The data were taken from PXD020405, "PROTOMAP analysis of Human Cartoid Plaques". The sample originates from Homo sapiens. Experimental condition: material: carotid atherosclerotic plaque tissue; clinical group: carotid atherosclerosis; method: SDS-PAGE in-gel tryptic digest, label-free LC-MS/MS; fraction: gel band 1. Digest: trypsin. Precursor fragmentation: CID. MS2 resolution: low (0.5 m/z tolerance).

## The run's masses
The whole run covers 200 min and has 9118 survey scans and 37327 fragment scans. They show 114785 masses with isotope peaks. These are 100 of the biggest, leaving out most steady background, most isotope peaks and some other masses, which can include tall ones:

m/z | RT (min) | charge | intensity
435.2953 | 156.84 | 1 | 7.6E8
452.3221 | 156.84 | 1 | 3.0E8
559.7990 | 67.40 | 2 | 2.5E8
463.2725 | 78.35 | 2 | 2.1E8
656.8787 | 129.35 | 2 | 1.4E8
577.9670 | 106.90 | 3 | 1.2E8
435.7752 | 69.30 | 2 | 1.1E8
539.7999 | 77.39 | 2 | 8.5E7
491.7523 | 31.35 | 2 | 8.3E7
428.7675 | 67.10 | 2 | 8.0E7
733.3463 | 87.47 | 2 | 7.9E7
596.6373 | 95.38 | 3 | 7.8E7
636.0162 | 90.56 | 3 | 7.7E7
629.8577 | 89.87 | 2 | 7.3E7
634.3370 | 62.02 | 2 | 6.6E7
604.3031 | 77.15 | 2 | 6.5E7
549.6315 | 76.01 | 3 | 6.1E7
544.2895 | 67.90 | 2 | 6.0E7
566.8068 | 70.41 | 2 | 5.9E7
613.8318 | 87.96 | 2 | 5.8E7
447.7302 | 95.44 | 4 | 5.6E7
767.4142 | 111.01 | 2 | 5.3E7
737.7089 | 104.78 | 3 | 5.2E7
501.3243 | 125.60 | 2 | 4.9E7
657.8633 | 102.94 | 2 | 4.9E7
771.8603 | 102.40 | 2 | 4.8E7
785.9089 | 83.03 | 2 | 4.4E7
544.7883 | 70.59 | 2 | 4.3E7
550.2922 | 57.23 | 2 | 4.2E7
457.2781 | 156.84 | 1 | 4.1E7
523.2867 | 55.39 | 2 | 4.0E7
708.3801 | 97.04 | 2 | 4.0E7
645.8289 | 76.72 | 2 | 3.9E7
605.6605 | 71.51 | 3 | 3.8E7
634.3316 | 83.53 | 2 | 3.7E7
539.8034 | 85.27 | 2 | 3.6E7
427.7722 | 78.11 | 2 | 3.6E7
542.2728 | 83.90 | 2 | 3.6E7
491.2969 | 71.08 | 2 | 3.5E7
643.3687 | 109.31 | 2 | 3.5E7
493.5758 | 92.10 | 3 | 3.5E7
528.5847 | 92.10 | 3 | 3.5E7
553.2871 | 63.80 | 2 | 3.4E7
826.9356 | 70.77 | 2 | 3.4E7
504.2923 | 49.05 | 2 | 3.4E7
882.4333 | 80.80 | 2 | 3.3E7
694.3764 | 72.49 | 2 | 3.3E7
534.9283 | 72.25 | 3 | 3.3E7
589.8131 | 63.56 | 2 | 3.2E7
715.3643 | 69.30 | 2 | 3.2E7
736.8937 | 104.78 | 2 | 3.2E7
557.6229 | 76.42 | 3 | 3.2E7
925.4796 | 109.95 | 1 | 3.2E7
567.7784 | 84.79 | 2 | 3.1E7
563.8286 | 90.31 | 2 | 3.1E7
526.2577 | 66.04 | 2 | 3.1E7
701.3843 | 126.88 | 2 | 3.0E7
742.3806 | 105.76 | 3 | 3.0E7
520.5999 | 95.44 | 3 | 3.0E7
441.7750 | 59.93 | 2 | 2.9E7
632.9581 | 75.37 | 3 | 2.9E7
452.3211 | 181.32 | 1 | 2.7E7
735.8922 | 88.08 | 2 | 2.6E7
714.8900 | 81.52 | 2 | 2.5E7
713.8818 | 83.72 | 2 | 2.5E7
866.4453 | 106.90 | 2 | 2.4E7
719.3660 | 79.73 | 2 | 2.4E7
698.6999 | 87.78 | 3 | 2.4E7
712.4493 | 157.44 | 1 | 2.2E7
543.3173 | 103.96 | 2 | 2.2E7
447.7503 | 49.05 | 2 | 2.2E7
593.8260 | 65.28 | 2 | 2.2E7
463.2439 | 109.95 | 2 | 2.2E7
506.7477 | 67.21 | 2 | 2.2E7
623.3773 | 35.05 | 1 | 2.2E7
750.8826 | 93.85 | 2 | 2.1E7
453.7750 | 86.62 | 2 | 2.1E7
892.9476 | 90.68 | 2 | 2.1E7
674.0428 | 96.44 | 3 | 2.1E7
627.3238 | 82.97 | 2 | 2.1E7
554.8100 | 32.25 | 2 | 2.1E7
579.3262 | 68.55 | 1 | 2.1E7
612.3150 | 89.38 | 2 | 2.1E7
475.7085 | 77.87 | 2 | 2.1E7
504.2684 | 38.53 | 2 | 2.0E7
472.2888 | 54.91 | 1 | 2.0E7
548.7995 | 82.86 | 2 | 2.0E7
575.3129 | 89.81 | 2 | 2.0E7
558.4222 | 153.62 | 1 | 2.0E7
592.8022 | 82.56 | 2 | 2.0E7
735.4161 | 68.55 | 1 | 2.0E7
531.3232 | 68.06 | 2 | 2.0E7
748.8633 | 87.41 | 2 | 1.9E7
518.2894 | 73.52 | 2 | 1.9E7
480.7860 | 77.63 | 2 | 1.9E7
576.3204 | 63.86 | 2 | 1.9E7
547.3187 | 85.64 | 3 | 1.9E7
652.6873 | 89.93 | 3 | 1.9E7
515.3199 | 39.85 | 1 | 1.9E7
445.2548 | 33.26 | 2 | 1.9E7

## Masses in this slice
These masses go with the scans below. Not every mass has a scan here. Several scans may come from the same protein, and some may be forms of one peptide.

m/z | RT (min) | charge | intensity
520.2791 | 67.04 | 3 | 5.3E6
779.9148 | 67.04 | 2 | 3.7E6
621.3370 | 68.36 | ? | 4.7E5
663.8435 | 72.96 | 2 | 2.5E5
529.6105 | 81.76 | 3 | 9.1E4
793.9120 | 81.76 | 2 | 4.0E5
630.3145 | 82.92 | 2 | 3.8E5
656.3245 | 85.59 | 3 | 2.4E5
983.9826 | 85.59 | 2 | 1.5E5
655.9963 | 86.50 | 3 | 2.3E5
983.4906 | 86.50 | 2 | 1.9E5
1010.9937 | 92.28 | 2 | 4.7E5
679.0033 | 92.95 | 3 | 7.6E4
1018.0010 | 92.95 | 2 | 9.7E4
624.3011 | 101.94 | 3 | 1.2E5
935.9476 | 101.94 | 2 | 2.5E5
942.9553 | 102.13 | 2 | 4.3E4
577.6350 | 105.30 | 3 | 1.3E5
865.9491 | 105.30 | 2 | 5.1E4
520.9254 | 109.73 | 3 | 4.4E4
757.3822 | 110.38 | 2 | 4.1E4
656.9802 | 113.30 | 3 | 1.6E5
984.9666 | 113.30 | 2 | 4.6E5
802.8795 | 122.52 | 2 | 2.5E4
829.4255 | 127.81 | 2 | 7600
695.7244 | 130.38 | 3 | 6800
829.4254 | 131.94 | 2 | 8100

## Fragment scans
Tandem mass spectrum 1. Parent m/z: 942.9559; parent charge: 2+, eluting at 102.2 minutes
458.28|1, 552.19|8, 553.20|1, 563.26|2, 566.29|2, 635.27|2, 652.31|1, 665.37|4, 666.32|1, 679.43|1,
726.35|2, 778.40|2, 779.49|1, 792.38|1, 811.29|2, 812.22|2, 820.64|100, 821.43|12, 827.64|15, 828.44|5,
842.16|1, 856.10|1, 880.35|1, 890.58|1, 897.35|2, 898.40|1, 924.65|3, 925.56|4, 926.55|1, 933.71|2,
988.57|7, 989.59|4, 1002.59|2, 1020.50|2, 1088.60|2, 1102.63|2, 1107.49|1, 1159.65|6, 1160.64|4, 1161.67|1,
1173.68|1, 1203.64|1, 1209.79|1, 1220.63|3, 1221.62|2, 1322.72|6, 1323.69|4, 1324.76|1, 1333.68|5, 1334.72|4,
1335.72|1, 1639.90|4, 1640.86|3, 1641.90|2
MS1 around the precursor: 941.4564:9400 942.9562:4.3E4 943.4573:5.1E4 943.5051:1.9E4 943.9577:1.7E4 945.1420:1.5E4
Marked peaks: 552.19 = y5, 553.20 = y5 M+1, 665.37 = y6, 666.32 = y6 M+1, 778.40 = y7, 779.49 = y7 M+1, 820.64 = y15++, 897.35 = b8, 898.40 = b8 M+1, 988.57 = y9, 989.59 = y9 M+1, 1107.49 = b10, 1159.65 = y11, 1160.64 = y11 M+1, 1220.63 = b11, 1221.62 = b11 M+1, 1322.72 = y12, 1323.69 = y12 M+1, 1333.68 = b12, 1334.72 = b12 M+1, 1639.90 = y15, 1640.86 = y15 M+1
Best hit: C(pam)APGYYGNPLLIGSTC(cam)K
Confidence: good, 90%
From: Laminin subunit alpha-4 (LAMA4, Q16363)

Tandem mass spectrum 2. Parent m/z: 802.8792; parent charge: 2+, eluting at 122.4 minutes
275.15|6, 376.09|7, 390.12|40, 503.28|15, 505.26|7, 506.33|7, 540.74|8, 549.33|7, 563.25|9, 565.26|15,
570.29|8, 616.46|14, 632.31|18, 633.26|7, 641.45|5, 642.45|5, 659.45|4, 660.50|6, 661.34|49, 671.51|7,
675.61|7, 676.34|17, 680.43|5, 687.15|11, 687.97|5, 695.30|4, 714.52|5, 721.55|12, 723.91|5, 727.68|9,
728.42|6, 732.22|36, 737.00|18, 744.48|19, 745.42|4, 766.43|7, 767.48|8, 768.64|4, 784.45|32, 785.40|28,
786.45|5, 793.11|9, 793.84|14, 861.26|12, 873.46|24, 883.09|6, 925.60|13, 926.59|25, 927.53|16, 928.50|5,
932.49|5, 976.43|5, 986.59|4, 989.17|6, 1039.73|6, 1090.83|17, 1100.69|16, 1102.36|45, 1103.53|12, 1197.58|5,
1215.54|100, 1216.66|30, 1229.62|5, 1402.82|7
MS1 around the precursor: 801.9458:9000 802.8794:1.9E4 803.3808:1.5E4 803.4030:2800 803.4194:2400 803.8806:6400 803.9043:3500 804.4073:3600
Marked peaks: 275.15 = y2, 376.09 = b3, 390.12 = y3, 503.28 = y4, 505.26 = b4, 616.46 = y5, 732.22 = b6, 744.48 = y6, 745.42 = y6 M+1, 793.84 = parent-H2O++, 861.26 = b7, 873.46 = y7, 986.59 = y8, 1100.69 = y9, 1102.36 = b9, 1103.53 = b9 M+1, 1197.58 = b10-H2O, 1215.54 = b10, 1216.66 = b10 M+1, 1229.62 = y10
Best hit: (fo)-M(ox)EAENLEQLIDQK
Confidence: good, 90%
From: Laminin subunit gamma-1 (LAMC1, P11047)

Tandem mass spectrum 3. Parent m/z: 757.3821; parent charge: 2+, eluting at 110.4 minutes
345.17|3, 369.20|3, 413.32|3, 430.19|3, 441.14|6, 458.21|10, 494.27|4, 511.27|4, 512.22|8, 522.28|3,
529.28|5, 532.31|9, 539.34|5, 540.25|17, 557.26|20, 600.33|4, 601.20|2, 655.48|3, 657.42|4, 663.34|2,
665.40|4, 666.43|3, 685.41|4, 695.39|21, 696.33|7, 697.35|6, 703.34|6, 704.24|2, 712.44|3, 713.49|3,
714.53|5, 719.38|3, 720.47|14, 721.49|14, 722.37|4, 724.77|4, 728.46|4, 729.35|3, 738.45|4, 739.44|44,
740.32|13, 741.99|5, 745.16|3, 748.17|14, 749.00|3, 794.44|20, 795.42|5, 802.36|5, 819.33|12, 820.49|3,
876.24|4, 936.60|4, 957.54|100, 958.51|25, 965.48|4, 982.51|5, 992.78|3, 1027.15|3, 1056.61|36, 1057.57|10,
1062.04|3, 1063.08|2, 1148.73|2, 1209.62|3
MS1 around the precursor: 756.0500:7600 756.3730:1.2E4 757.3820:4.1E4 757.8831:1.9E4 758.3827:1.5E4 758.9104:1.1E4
Marked peaks: 345.17 = b3, 430.19 = a4, 441.14 = b4-NH3, 458.21 = b4, 529.28 = a5, 532.31 = y5, 539.34 = b5-H2O, 540.25 = b5-NH3, 557.26 = b5, 695.39 = y6, 696.33 = y6 M+1, 703.34 = b6-NH3, 704.24 = b6-NH3 M+1, 720.47 = b6, 748.17 = parent-H2O++, 794.44 = y7, 795.42 = y7 M+1, 802.36 = b7-NH3, 819.33 = b7, 820.49 = b7 M+1, 957.54 = y8, 958.51 = y8 M+1, 965.48 = b8-NH3, 982.51 = b8, 1056.61 = y9, 1057.57 = y9 M+1, 1209.62 = b10
Best hit: NDN(deam)LVYVYNLGTK
Confidence: fair, 75%
Other contenders: N(deam)DNLVYVYNLGTK [speculative, 25%]
Positional isomers that this scan does not fully resolve.
From: Laminin subunit alpha-4 (LAMA4, Q16363)

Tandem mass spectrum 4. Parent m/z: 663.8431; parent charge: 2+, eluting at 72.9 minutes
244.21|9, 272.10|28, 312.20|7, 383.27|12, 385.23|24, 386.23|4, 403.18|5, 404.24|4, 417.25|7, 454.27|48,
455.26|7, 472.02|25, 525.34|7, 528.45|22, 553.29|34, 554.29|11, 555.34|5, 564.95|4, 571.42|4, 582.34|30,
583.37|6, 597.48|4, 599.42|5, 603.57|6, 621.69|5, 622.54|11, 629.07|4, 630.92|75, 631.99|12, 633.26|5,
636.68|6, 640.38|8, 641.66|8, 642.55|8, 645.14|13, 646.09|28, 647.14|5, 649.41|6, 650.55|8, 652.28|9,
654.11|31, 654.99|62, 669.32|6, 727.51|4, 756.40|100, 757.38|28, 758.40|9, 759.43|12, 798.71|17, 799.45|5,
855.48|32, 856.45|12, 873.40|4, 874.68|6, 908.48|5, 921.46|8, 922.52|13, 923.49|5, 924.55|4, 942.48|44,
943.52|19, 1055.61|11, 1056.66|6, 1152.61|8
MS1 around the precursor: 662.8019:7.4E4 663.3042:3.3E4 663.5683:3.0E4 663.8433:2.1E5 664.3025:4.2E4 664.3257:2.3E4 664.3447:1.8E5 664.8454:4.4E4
Marked peaks: 244.21 = a3, 272.10 = b3, 312.20 = y2, 383.27 = y3, 385.23 = b4, 386.23 = b4 M+1, 454.27 = y4, 472.02 = y10++, 525.34 = y5, 528.45 = y11++, 553.29 = b6-H2O, 554.29 = b6-H2O M+1, 571.42 = b6, 582.34 = y6, 583.37 = y6 M+1, 640.38 = b7-H2O, 652.28 = y7-NH3, 654.99 = parent-H2O++, 669.32 = y7, 727.51 = b8-H2O, 756.40 = y8, 757.38 = y8 M+1, 855.48 = y9, 856.45 = y9 M+1, 873.40 = b10, 942.48 = y10, 943.52 = y10 M+1, 1055.61 = y11, 1056.66 = y11 M+1, 1152.61 = b13
Best hit: (fo)-SGVLSVSSGAAAHR
Confidence: fair, 80%
Other contenders: S(fo)GVLSVSSGAAAHR [speculative, 5%]
Positional isomers that this scan does not fully resolve.
From: Laminin subunit alpha-4 (LAMA4, Q16363)

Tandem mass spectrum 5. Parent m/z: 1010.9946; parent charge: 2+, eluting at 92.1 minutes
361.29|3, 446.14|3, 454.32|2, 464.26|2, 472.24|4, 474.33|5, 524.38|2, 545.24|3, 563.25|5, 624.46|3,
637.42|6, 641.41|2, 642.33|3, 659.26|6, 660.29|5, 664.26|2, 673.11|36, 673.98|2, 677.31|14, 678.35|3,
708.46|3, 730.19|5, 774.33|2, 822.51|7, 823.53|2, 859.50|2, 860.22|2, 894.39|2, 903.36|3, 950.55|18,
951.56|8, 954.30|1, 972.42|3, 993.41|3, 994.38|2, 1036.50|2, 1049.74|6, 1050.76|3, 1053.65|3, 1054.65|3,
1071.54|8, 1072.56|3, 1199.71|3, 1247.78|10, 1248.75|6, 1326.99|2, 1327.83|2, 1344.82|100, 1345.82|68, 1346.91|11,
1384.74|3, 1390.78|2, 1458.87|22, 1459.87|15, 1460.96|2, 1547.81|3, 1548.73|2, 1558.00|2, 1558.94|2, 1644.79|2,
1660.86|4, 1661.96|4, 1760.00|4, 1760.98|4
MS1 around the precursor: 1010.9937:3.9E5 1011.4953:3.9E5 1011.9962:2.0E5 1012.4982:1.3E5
Marked peaks: 361.29 = y3, 446.14 = b4-H2O, 464.26 = b4, 474.33 = y4, 545.24 = b5-H2O, 563.25 = b5, 624.46 = y11++, 637.42 = y5, 659.26 = b6-H2O, 673.11 = y12++, 677.31 = b6, 678.35 = b6 M+1, 708.46 = y6, 730.19 = y13++, 774.33 = b7, 822.51 = y7, 823.53 = y7 M+1, 859.50 = y15++, 950.55 = y8, 951.56 = y8 M+1, 972.42 = b9, 1049.74 = y9, 1050.76 = y9 M+1, 1053.65 = b10-H2O, 1054.65 = b10-NH3, 1071.54 = b10, 1072.56 = b10 M+1, 1199.71 = b11, 1247.78 = y11, 1248.75 = y11 M+1, 1327.83 = y12-NH3, 1344.82 = y12, 1345.82 = y12 M+1, 1384.74 = b13, 1458.87 = y13, 1459.87 = y13 M+1, 1547.81 = b14, 1548.73 = b14 M+1, 1558.00 = y14, 1558.94 = y14 M+1, 1660.86 = b15, 1661.96 = b15 M+1, 1760.00 = b16, 1760.98 = b16 M+1
Best hit: DTSC(cam)VNPPTVQNAYIVSR
Confidence: firm, 99%
From: Complement factor H (CFH, P08603)

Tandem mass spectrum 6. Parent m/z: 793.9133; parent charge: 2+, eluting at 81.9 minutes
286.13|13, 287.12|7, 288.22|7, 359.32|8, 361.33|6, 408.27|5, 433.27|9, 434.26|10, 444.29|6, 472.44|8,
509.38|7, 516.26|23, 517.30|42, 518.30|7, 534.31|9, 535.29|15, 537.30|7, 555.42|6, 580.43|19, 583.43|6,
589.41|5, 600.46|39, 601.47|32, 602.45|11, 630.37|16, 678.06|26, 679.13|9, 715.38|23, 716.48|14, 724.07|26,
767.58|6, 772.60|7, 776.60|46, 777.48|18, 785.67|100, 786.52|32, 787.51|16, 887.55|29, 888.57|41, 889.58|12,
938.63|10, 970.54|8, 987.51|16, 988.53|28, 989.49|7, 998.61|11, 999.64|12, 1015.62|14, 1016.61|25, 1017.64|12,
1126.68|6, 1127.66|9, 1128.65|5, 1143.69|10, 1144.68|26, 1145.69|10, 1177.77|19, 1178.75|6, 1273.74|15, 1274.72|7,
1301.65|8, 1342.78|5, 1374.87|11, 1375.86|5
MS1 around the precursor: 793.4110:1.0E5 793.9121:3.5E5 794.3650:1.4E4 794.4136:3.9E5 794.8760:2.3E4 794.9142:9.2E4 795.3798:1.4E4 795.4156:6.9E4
Marked peaks: 359.32 = y3, 444.29 = b4, 472.44 = y4, 555.42 = b5-NH3, 583.43 = y5-NH3, 600.46 = y5, 715.38 = y6, 786.52 = y7, 787.51 = y7 M+1, 887.55 = y8, 970.54 = b9-NH3, 987.51 = b9, 998.61 = y9-NH3, 1015.62 = y9, 1126.68 = y10-NH3, 1143.69 = y10
Best hit: (fo)-GKTEQQTADQLLAR
Confidence: fair, 80%
From: Laminin subunit gamma-1 (LAMC1, P11047), if the peptide is right

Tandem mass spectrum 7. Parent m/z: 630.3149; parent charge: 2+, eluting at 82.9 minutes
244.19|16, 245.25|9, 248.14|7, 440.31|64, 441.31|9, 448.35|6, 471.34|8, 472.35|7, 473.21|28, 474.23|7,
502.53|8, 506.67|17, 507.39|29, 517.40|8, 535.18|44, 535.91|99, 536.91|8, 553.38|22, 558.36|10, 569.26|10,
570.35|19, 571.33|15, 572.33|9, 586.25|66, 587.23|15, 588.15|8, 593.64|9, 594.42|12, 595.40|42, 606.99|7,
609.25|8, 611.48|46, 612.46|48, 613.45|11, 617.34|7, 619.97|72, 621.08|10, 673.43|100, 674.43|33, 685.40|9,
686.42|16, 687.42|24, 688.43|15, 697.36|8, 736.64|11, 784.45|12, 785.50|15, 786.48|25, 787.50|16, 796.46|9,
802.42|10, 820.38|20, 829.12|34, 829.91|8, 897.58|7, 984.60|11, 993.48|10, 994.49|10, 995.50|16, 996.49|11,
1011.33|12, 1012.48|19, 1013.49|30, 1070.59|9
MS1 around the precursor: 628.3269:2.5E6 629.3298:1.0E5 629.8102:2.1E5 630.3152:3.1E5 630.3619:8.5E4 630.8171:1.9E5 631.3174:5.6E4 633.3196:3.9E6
Marked peaks: 248.14 = a2, 440.31 = y4, 441.31 = y4 M+1, 553.38 = y5, 796.46 = y7, 802.42 = b7-H2O, 820.38 = b7, 897.58 = y8, 984.60 = y9
Best hit: C(pam)TSTGWIPAPR
Confidence: tentative, 50%
From: Complement factor H (CFH, P08603), if the peptide is right

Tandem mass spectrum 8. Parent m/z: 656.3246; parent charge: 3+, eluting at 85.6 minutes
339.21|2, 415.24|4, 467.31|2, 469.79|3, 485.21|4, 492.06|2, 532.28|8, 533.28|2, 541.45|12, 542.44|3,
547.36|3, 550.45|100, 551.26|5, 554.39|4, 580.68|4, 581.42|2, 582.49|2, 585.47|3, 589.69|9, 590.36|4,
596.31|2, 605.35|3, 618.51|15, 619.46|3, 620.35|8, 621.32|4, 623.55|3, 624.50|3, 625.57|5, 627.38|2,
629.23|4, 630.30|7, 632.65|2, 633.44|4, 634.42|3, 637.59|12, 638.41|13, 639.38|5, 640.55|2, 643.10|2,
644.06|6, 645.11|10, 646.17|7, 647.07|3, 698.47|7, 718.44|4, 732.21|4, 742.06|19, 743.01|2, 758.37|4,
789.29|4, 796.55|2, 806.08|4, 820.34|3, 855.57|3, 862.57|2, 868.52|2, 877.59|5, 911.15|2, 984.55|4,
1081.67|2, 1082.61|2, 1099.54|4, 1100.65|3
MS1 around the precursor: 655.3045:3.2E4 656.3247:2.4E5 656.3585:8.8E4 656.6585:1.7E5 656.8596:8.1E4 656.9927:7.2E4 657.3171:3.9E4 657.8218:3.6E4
Marked peaks: 485.21 = b4, 532.28 = y5, 533.28 = y5 M+1, 541.45 = y10++, 589.69 = y11++, 618.51 = y12++, 698.47 = y13++, 732.21 = b6, 742.06 = y14++, 758.37 = y7, 789.29 = b7, 984.55 = y9, 1081.67 = y10
Best hit: EQVQSC(cam)GPPPELLN(deam)GNVK
Confidence: good, 85%
Other contenders: EQVQSC(cam)GPPPELLNGN(deam)VK [speculative, 10%]
Positional isomers that this scan does not fully resolve.
From: Complement factor H (CFH, P08603)

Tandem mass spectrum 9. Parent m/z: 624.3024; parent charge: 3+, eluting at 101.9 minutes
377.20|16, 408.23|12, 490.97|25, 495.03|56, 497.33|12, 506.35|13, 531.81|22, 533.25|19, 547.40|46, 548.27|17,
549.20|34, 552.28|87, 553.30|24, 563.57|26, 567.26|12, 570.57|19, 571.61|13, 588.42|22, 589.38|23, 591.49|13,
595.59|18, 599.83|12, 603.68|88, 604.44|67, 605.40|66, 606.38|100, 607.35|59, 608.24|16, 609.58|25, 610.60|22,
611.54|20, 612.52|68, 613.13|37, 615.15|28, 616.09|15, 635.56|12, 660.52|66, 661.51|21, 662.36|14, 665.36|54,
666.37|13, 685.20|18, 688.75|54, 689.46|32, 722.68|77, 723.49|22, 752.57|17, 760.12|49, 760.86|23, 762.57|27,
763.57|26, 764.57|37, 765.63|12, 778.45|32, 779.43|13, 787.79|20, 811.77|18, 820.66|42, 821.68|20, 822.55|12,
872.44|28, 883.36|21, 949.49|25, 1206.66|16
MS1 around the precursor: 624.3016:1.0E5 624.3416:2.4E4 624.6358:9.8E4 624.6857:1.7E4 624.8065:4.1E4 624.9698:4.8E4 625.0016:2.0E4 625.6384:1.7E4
Compared with scan 1, this peptide measures about 14.01 Da lighter. Shared peaks include scan 1's y5, y6, y7 and y15++. Shifted by that mass: scan 1's b8 to 883.36, b11 to 1206.66.
Marked peaks: 408.23 = y3, 490.97 = b9++, 495.03 = y9++, 547.40 = b10++, 549.20 = b5, 552.28 = y5, 553.30 = y5 M+1, 603.68 = b11++, 660.52 = b12++, 665.36 = y6, 666.37 = y6 M+1, 688.75 = b13++, 778.45 = y7, 779.43 = y7 M+1, 820.66 = y15++, 883.36 = b8, 1206.66 = b11
Best hit: C(cam)APGYYGNPLLIGSTC(cam)K
Confidence: firm, 99%
From: Laminin subunit alpha-4 (LAMA4, Q16363)

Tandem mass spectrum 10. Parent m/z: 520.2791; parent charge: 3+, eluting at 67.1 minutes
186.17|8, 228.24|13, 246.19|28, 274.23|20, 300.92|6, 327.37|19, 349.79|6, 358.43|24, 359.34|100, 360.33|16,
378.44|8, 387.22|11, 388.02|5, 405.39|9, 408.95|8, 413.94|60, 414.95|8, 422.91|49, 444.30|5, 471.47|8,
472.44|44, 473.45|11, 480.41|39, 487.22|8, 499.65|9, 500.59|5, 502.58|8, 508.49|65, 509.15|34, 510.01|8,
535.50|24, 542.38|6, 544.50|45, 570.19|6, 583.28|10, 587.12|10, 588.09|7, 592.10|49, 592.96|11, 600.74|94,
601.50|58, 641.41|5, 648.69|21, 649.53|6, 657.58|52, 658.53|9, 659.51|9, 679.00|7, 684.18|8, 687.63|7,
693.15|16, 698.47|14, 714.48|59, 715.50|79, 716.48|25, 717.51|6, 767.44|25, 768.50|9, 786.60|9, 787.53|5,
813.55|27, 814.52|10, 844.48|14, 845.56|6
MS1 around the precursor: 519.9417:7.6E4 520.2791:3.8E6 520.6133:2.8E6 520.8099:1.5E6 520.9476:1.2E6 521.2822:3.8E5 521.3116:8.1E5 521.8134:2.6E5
Marked peaks: 186.17 = b2, 228.24 = y2-H2O, 246.19 = y2, 300.92 = y5++, 358.43 = y6++, 359.34 = y3, 360.33 = y3 M+1, 378.44 = b7-H2O++, 387.22 = b7++, 413.94 = b8-H2O++, 422.91 = b8++, 444.30 = y8++, 471.47 = b9-H2O++, 472.44 = y4, 473.45 = y4 M+1, 480.41 = b9++, 508.49 = y9++, 535.50 = b10-H2O++, 544.50 = b10++, 592.10 = b11-H2O++, 600.74 = b11++, 657.58 = b12++, 687.63 = y12++, 693.15 = b13++, 698.47 = y6-NH3, 715.50 = y6, 716.48 = y6 M+1, 786.60 = y7, 787.53 = y7 M+1, 844.48 = b8, 845.56 = b8 M+1
Best hit: GKTEQQTADQLLAR
Confidence: firm, 99%
From: Laminin subunit gamma-1 (LAMC1, P11047)

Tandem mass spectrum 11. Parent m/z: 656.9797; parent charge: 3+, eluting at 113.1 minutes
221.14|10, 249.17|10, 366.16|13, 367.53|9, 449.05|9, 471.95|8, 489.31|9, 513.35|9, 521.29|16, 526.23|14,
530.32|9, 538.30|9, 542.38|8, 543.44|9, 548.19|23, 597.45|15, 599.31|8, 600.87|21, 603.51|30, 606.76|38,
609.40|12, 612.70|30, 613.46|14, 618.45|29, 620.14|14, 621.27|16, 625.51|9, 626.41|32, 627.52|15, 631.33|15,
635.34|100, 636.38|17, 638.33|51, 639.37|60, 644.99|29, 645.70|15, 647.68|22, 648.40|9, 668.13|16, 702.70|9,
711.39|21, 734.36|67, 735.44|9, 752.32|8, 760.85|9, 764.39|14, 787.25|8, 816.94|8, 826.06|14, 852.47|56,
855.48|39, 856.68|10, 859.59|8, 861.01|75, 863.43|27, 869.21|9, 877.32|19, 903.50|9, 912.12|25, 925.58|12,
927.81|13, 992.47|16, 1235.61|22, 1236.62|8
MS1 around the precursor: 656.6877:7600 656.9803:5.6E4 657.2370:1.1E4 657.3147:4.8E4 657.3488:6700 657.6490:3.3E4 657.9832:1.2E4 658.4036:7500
Marked peaks: 221.14 = a2, 249.17 = b2, 489.31 = y8++, 521.29 = y4, 530.32 = b5-H2O, 548.19 = b5, 603.51 = y10++, 609.40 = b11-H2O++, 618.45 = b11++, 631.33 = b6-H2O, 635.34 = y5, 636.38 = y5 M+1, 668.13 = b12++, 711.39 = y12++, 734.36 = y6, 735.44 = y6 M+1, 760.85 = y13++, 764.39 = b7, 855.48 = b15++, 859.59 = b8-H2O, 861.01 = y15++, 863.43 = y7, 912.12 = b16++, 925.58 = y16-H2O++, 992.47 = b9, 1235.61 = b11, 1236.62 = b11 M+1
Best hit: TFAEVTDLDNEVNNM(ox)LK
Confidence: firm, 99%
From: Laminin subunit gamma-1 (LAMC1, P11047)

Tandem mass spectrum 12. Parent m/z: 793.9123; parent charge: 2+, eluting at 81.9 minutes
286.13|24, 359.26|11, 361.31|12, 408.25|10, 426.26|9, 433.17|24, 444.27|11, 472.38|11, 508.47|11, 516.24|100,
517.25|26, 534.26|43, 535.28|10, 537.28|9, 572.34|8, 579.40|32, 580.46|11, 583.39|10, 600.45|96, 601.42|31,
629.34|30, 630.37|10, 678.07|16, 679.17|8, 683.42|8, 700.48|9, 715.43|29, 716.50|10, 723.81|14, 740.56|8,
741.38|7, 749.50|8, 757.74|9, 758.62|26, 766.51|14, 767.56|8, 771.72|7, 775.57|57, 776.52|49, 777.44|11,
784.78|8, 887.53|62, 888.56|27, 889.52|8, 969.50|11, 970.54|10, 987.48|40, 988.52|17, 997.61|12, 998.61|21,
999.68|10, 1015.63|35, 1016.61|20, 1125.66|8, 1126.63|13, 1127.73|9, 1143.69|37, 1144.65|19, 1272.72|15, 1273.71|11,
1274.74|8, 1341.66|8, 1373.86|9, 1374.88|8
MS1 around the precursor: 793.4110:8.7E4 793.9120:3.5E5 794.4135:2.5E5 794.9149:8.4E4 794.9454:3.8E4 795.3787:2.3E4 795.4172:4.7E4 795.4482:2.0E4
Compared with scan 10, this peptide measures about 27.99 Da heavier. Shared peaks include scan 10's y3, y4, y6 and y9++.
Marked peaks: 359.26 = y3, 426.26 = b4-H2O, 444.27 = b4, 472.38 = y4, 508.47 = y9++, 572.34 = b5, 583.39 = y5-NH3, 600.45 = y5, 601.42 = y5 M+1, 683.42 = b6-NH3, 700.48 = b6, 715.43 = y6, 716.50 = y6 M+1, 887.53 = y8, 888.56 = y8 M+1, 969.50 = b9-H2O, 987.48 = b9, 988.52 = b9 M+1, 997.61 = y9-H2O, 998.61 = y9-NH3, 999.68 = y9-NH3 M+1, 1015.63 = y9, 1016.61 = y9 M+1, 1125.66 = y10-H2O, 1126.63 = y10-NH3, 1127.73 = y10-NH3 M+1, 1143.69 = y10, 1144.65 = y10 M+1, 1272.72 = y11, 1273.71 = y11 M+1, 1341.66 = b12, 1373.86 = y12, 1374.88 = y12 M+1
Best hit: (fo)-GKTEQQTADQLLAR
Confidence: good, 90%
From: Laminin subunit gamma-1 (LAMC1, P11047)

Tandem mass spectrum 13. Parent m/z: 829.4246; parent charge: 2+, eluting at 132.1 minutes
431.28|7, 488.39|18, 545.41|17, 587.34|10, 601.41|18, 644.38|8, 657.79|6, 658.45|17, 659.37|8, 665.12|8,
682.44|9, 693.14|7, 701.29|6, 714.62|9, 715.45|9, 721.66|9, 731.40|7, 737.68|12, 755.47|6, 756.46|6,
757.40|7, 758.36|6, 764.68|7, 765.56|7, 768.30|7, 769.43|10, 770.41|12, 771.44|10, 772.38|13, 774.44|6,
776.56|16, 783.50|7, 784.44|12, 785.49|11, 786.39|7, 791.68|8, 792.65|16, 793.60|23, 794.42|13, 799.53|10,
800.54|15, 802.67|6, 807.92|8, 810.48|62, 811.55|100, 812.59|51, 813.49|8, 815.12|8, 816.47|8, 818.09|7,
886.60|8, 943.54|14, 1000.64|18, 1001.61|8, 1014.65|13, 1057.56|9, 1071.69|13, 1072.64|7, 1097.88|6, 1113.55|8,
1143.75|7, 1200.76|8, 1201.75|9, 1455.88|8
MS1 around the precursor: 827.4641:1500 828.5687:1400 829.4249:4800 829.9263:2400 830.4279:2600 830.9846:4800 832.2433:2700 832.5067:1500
Marked peaks: 488.39 = y4, 587.34 = b5, 601.41 = y5, 658.45 = b6, 659.37 = b6 M+1, 665.12 = y11++, 714.62 = y6, 721.66 = y12++, 755.47 = b7-NH3, 772.38 = b7, 886.60 = y7, 1000.64 = y8, 1001.61 = y8 M+1, 1057.56 = b9, 1071.69 = y9, 1072.64 = y9 M+1, 1200.76 = y10
Best hit: DTLQEAND(cam)ILNNLK
Confidence: speculative, 35%
From: Laminin subunit gamma-1 (LAMC1, P11047), if the peptide is right

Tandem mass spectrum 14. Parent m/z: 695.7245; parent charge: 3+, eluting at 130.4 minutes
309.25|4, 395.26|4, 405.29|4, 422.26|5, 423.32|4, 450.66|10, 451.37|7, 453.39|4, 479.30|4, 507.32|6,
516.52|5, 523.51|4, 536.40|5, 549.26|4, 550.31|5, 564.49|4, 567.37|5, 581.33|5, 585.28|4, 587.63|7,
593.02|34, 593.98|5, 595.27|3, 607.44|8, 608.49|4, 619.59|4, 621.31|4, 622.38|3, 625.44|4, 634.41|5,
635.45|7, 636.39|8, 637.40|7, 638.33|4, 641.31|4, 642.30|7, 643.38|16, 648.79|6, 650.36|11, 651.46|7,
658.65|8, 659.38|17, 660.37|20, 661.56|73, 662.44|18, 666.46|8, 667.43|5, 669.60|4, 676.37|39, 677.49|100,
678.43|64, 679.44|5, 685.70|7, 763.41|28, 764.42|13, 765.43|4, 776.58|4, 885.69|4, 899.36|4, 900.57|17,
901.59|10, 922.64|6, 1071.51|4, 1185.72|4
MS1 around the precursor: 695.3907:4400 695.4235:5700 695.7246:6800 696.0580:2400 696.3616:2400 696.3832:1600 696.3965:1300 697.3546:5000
Marked peaks: 450.66 = y7++, 536.40 = b9++, 564.49 = y10++, 593.02 = b11++, 621.31 = y11++, 659.38 = y5, 660.37 = a6, 900.57 = y7, 901.59 = y7 M+1, 1071.51 = b9, 1185.72 = b11
Best hit: VFQEALRNIGGQIQEKVR
Confidence: fair, 80%
From: Protein unc-45 homolog A (UNC45A, Q9H3U1), if the peptide is right

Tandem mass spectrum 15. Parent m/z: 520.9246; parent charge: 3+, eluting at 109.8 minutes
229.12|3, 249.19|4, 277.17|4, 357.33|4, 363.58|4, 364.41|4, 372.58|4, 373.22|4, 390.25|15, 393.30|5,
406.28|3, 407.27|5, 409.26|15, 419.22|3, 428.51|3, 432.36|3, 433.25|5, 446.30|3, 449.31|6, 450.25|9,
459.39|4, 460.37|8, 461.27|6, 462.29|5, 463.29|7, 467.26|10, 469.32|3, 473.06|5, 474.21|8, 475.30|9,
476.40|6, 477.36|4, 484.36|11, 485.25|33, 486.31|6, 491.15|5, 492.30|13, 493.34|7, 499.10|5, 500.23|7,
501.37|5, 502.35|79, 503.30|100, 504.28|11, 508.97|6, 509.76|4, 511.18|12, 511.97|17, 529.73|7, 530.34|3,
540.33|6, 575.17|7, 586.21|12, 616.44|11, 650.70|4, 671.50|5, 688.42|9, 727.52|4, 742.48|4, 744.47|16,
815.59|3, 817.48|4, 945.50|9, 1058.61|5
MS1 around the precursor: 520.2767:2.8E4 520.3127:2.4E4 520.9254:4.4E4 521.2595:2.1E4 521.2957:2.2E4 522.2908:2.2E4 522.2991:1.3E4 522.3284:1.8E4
Against scan 2, this peptide measures about 43.99 Da lighter. Shared peaks include scan 2's y3, y4, y5 and y6. Moved by the same mass: scan 2's b6 to 688.42, b7 to 817.48, b9 to 1058.61.
Marked peaks: 390.25 = y3, 409.26 = b7++, 433.25 = a4, 503.30 = y4, 504.28 = y4 M+1, 575.17 = b5, 586.21 = b10++, 616.44 = y5, 688.42 = b6, 744.47 = y6, 817.48 = b7, 945.50 = b8, 1058.61 = b9
Best hit: MEAENLEQLIDQK
Confidence: firm, 99%
From: Laminin subunit gamma-1 (LAMC1, P11047)

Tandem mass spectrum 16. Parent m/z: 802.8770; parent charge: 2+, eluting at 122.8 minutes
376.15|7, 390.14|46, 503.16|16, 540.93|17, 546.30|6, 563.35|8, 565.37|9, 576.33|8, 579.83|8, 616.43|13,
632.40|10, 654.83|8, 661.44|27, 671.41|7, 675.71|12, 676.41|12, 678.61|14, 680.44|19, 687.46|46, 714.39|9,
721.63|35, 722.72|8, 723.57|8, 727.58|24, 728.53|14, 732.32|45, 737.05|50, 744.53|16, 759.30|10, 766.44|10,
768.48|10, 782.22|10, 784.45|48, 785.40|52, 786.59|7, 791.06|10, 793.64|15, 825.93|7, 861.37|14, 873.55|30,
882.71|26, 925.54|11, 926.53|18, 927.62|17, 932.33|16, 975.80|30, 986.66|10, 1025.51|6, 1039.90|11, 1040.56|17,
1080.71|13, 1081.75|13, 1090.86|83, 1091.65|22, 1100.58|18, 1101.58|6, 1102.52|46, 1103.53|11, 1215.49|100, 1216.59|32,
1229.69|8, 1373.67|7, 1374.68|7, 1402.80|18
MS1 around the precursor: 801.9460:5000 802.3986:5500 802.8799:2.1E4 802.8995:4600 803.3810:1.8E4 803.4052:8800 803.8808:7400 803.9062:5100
The same precursor as scan 2 and at about the same time. Recurring here: that scan's y3, y4, y5, y6, y7, y8, y9 and y10.
Marked peaks: 376.15 = b3, 390.14 = y3, 503.16 = y4, 616.43 = y5, 714.39 = b6-H2O, 732.32 = b6, 744.53 = y6, 861.37 = b7, 873.55 = y7, 986.66 = y8, 1100.58 = y9, 1101.58 = y9 M+1, 1102.52 = b9, 1103.53 = b9 M+1, 1215.49 = b10, 1216.59 = b10 M+1, 1229.69 = y10
Best hit: (fo)-M(ox)EAENLEQLIDQK
Confidence: good, 90%
From: Laminin subunit gamma-1 (LAMC1, P11047)

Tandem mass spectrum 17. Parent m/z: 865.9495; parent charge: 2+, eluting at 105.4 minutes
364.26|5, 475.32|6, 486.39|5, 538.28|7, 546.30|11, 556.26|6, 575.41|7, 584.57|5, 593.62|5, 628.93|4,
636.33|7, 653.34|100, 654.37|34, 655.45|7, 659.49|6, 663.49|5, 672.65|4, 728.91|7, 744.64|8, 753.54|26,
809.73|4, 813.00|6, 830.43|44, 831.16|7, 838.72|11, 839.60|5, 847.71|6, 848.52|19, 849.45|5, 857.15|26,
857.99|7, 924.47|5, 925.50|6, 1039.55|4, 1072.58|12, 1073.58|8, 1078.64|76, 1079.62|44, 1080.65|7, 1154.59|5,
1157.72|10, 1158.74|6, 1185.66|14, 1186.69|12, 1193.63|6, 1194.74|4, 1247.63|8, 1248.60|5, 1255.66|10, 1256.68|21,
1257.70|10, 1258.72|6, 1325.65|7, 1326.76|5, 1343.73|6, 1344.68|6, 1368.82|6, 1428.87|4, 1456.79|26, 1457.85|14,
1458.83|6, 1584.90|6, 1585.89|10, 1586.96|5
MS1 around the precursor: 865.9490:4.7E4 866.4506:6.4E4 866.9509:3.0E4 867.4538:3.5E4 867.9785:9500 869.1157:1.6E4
Marked peaks: 475.32 = y4, 538.28 = b4, 546.30 = y5, 636.33 = b5-NH3, 653.34 = b5, 654.37 = b5 M+1, 659.49 = y6, 857.15 = parent-H2O++, 925.50 = b8, 1072.58 = b9, 1073.58 = b9 M+1, 1078.64 = y10, 1079.62 = y10 M+1, 1157.72 = a10, 1185.66 = b10, 1186.69 = b10 M+1, 1193.63 = y11, 1194.74 = y11 M+1, 1256.68 = b11, 1257.70 = b11 M+1, 1325.65 = b12-H2O, 1343.73 = b12, 1344.68 = b12 M+1, 1428.87 = a13, 1456.79 = b13, 1457.85 = b13 M+1, 1584.90 = b14
Best hit: RAYFN(deam)GQSFIASIQK
Confidence: firm, 99%
From: Laminin subunit alpha-4 (LAMA4, Q16363)

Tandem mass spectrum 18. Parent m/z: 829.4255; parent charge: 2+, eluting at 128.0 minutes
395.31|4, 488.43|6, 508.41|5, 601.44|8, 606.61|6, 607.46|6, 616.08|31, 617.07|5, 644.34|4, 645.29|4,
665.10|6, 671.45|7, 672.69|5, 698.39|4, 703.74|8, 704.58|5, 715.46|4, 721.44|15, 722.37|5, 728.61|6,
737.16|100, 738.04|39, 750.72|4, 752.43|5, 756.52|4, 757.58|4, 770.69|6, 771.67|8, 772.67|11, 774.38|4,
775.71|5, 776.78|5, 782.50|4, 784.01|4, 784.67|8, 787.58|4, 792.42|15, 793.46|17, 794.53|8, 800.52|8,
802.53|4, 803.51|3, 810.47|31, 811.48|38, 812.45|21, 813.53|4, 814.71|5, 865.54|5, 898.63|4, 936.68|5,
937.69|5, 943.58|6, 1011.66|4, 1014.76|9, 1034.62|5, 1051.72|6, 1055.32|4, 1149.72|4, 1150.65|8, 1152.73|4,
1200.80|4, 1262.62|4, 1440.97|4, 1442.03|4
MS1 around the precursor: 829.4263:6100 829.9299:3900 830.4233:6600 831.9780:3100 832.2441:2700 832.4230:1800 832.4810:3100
Marked peaks: 488.43 = y4, 601.44 = y5, 644.34 = b5, 665.10 = y11++, 698.39 = b6-NH3, 715.46 = b6, 721.44 = y12++, 811.48 = b7-H2O, 943.58 = y8, 1014.76 = y9, 1152.73 = b10-H2O, 1200.80 = y10
Best hit: DTLQE(cam)ANDILNNLK
Confidence: good, 90%
From: Laminin subunit gamma-1 (LAMC1, P11047)

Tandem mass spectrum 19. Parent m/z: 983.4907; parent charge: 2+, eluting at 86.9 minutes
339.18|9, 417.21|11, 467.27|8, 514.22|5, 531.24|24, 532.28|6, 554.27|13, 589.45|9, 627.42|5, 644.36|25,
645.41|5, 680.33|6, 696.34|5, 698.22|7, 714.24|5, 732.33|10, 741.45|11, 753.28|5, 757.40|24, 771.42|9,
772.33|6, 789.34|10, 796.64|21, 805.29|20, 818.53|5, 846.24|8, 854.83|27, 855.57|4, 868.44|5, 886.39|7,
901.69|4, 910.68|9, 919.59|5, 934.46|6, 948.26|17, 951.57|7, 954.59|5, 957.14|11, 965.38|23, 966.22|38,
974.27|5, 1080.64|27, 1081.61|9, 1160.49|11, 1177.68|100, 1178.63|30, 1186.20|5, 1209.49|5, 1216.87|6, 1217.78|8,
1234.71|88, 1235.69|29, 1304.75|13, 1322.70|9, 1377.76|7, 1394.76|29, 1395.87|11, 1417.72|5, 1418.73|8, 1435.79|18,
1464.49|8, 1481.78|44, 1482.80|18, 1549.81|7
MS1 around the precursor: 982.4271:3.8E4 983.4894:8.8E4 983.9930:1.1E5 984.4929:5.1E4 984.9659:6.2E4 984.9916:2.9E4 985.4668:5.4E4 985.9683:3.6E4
Against scan 8, this peptide measures about 0.99 Da lighter. Shared peaks include that scan's b6, b7 and y11++.
Marked peaks: 339.18 = b3-H2O, 417.21 = y4, 467.27 = b4-H2O, 514.22 = y5-NH3, 531.24 = y5, 532.28 = y5 M+1, 554.27 = b5-H2O, 589.45 = y11++, 627.42 = y6-NH3, 644.36 = y6, 645.41 = y6 M+1, 714.24 = b6-H2O, 732.33 = b6, 741.45 = y14++, 757.40 = y7, 771.42 = b7-H2O, 789.34 = b7, 796.64 = y15-H2O++, 886.39 = b8, 965.38 = b9-H2O, 1080.64 = y10, 1081.61 = y10 M+1, 1177.68 = y11, 1178.63 = y11 M+1, 1209.49 = b11, 1217.78 = y12-NH3, 1234.71 = y12, 1235.69 = y12 M+1, 1322.70 = b12, 1377.76 = y13-NH3, 1394.76 = y13, 1395.87 = y13 M+1, 1417.72 = b13-H2O, 1418.73 = b13-NH3, 1435.79 = b13, 1481.78 = y14, 1482.80 = y14 M+1, 1549.81 = b14
Best hit: EQVQSC(cam)GPPPELLNGNVK
Confidence: firm, 99%
From: Complement factor H (CFH, P08603)

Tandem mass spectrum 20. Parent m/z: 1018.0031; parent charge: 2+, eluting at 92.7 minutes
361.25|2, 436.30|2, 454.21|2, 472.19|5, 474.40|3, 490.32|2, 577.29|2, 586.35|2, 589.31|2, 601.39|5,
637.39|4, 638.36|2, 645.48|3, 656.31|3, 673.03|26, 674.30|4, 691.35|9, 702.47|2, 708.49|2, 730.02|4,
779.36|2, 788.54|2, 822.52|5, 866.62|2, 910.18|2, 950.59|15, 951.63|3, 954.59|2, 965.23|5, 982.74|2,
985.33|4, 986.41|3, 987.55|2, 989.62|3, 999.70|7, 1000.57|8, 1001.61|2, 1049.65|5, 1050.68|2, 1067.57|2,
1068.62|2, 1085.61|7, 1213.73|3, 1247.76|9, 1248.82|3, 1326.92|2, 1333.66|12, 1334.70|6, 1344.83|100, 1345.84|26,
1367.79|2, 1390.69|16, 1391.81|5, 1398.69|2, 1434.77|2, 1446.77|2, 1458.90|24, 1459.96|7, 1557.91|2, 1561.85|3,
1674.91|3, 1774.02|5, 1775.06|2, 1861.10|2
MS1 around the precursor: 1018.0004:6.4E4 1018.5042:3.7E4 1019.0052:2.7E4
Against scan 5, the neutral mass is about 14.02 Da heavier. Shared peaks include scan 5's y8, y9, y11, y12, y12++, y13, y13++ and y14. Shifted by that mass: that scan's b5 to 577.29, b6 to 691.35, b10 to 1085.61, b11 to 1213.73, b13 to 1398.69.
Marked peaks: 361.25 = y3, 474.40 = y4, 577.29 = b5, 637.39 = y5, 638.36 = y5 M+1, 673.03 = y12++, 674.30 = b6-NH3, 691.35 = b6, 708.49 = y6, 730.02 = y13++, 822.52 = y7, 866.62 = y15++, 950.59 = y8, 951.63 = y8 M+1, 1049.65 = y9, 1050.68 = y9 M+1, 1067.57 = b10-H2O, 1085.61 = b10, 1213.73 = b11, 1247.76 = y11, 1248.82 = y11 M+1, 1326.92 = y12-H2O, 1344.83 = y12, 1345.84 = y12 M+1, 1398.69 = b13, 1458.90 = y13, 1459.96 = y13 M+1, 1557.91 = y14, 1561.85 = b14, 1674.91 = b15, 1774.02 = b16, 1775.06 = b16 M+1
Best hit: DTSC(pam)VNPPTVQNAYIVSR
Confidence: good, 90%
From: Complement factor H (CFH, P08603)

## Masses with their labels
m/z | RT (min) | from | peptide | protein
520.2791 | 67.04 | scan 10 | GKTEQQTADQLLAR | LAMC1
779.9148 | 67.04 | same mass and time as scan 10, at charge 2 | GKTEQQTADQLLAR | LAMC1
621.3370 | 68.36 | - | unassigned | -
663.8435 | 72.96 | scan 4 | (fo)-SGVLSVSSGAAAHR (site uncertain) | LAMA4
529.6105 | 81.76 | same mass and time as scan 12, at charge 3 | (fo)-GKTEQQTADQLLAR | LAMC1
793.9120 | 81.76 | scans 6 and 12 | (fo)-GKTEQQTADQLLAR | LAMC1
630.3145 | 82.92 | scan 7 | C(pam)TSTGWIPAPR (uncertain) | CFH, if the peptide is right
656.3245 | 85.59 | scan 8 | EQVQSC(cam)GPPPELLN(deam)GNVK (site uncertain) | CFH
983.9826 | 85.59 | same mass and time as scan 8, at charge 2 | EQVQSC(cam)GPPPELLN(deam)GNVK (site uncertain) | CFH
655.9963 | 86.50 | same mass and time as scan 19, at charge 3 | EQVQSC(cam)GPPPELLNGNVK | CFH
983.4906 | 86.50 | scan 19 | EQVQSC(cam)GPPPELLNGNVK | CFH
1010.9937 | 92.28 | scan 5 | DTSC(cam)VNPPTVQNAYIVSR | CFH
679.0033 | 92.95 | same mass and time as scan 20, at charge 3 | DTSC(pam)VNPPTVQNAYIVSR | CFH
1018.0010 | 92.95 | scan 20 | DTSC(pam)VNPPTVQNAYIVSR | CFH
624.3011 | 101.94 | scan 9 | C(cam)APGYYGNPLLIGSTC(cam)K | LAMA4
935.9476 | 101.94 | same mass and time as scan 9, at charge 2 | C(cam)APGYYGNPLLIGSTC(cam)K | LAMA4
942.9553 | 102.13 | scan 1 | C(pam)APGYYGNPLLIGSTC(cam)K | LAMA4
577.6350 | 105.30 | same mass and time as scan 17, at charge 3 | RAYFN(deam)GQSFIASIQK | LAMA4
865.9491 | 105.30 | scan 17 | RAYFN(deam)GQSFIASIQK | LAMA4
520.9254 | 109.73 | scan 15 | MEAENLEQLIDQK | LAMC1
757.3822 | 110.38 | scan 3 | NDN(deam)LVYVYNLGTK (site uncertain) | LAMA4
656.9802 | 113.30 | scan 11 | TFAEVTDLDNEVNNM(ox)LK | LAMC1
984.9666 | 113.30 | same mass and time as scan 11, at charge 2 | TFAEVTDLDNEVNNM(ox)LK | LAMC1
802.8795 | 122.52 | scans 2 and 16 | (fo)-M(ox)EAENLEQLIDQK | LAMC1
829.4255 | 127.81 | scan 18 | DTLQE(cam)ANDILNNLK | LAMC1
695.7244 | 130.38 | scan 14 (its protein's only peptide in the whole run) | VFQEALRNIGGQIQEKVR (uncertain) | UNC45A, if the peptide is right (rests on one peptide)
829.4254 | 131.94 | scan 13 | DTLQEAND(cam)ILNNLK (only a guess) | LAMC1, if the peptide is right

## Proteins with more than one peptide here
- Scans 1, 3, 4, 9 and 17: 4 peptides of Laminin subunit alpha-4 (LAMA4, Q16363). These scans cover residues 169-185, 296-309, 901-913 and 1236-1250 of its 1823 residues.
- Scans 2, 10, 11, 12, 15, 16 and 18: 4 peptides of Laminin subunit gamma-1 (LAMC1, P11047). These scans cover residues 1291-1303, 1328-1341, 1358-1371 and 1450-1466 of its 1609 residues. Scans 6 and 13 may belong here too.
- Scans 5, 8, 19 and 20: 2 peptides of Complement factor H (CFH, P08603). These scans cover residues 625-642 and 1045-1062 of its 1231 residues. Scan 7 may belong here too.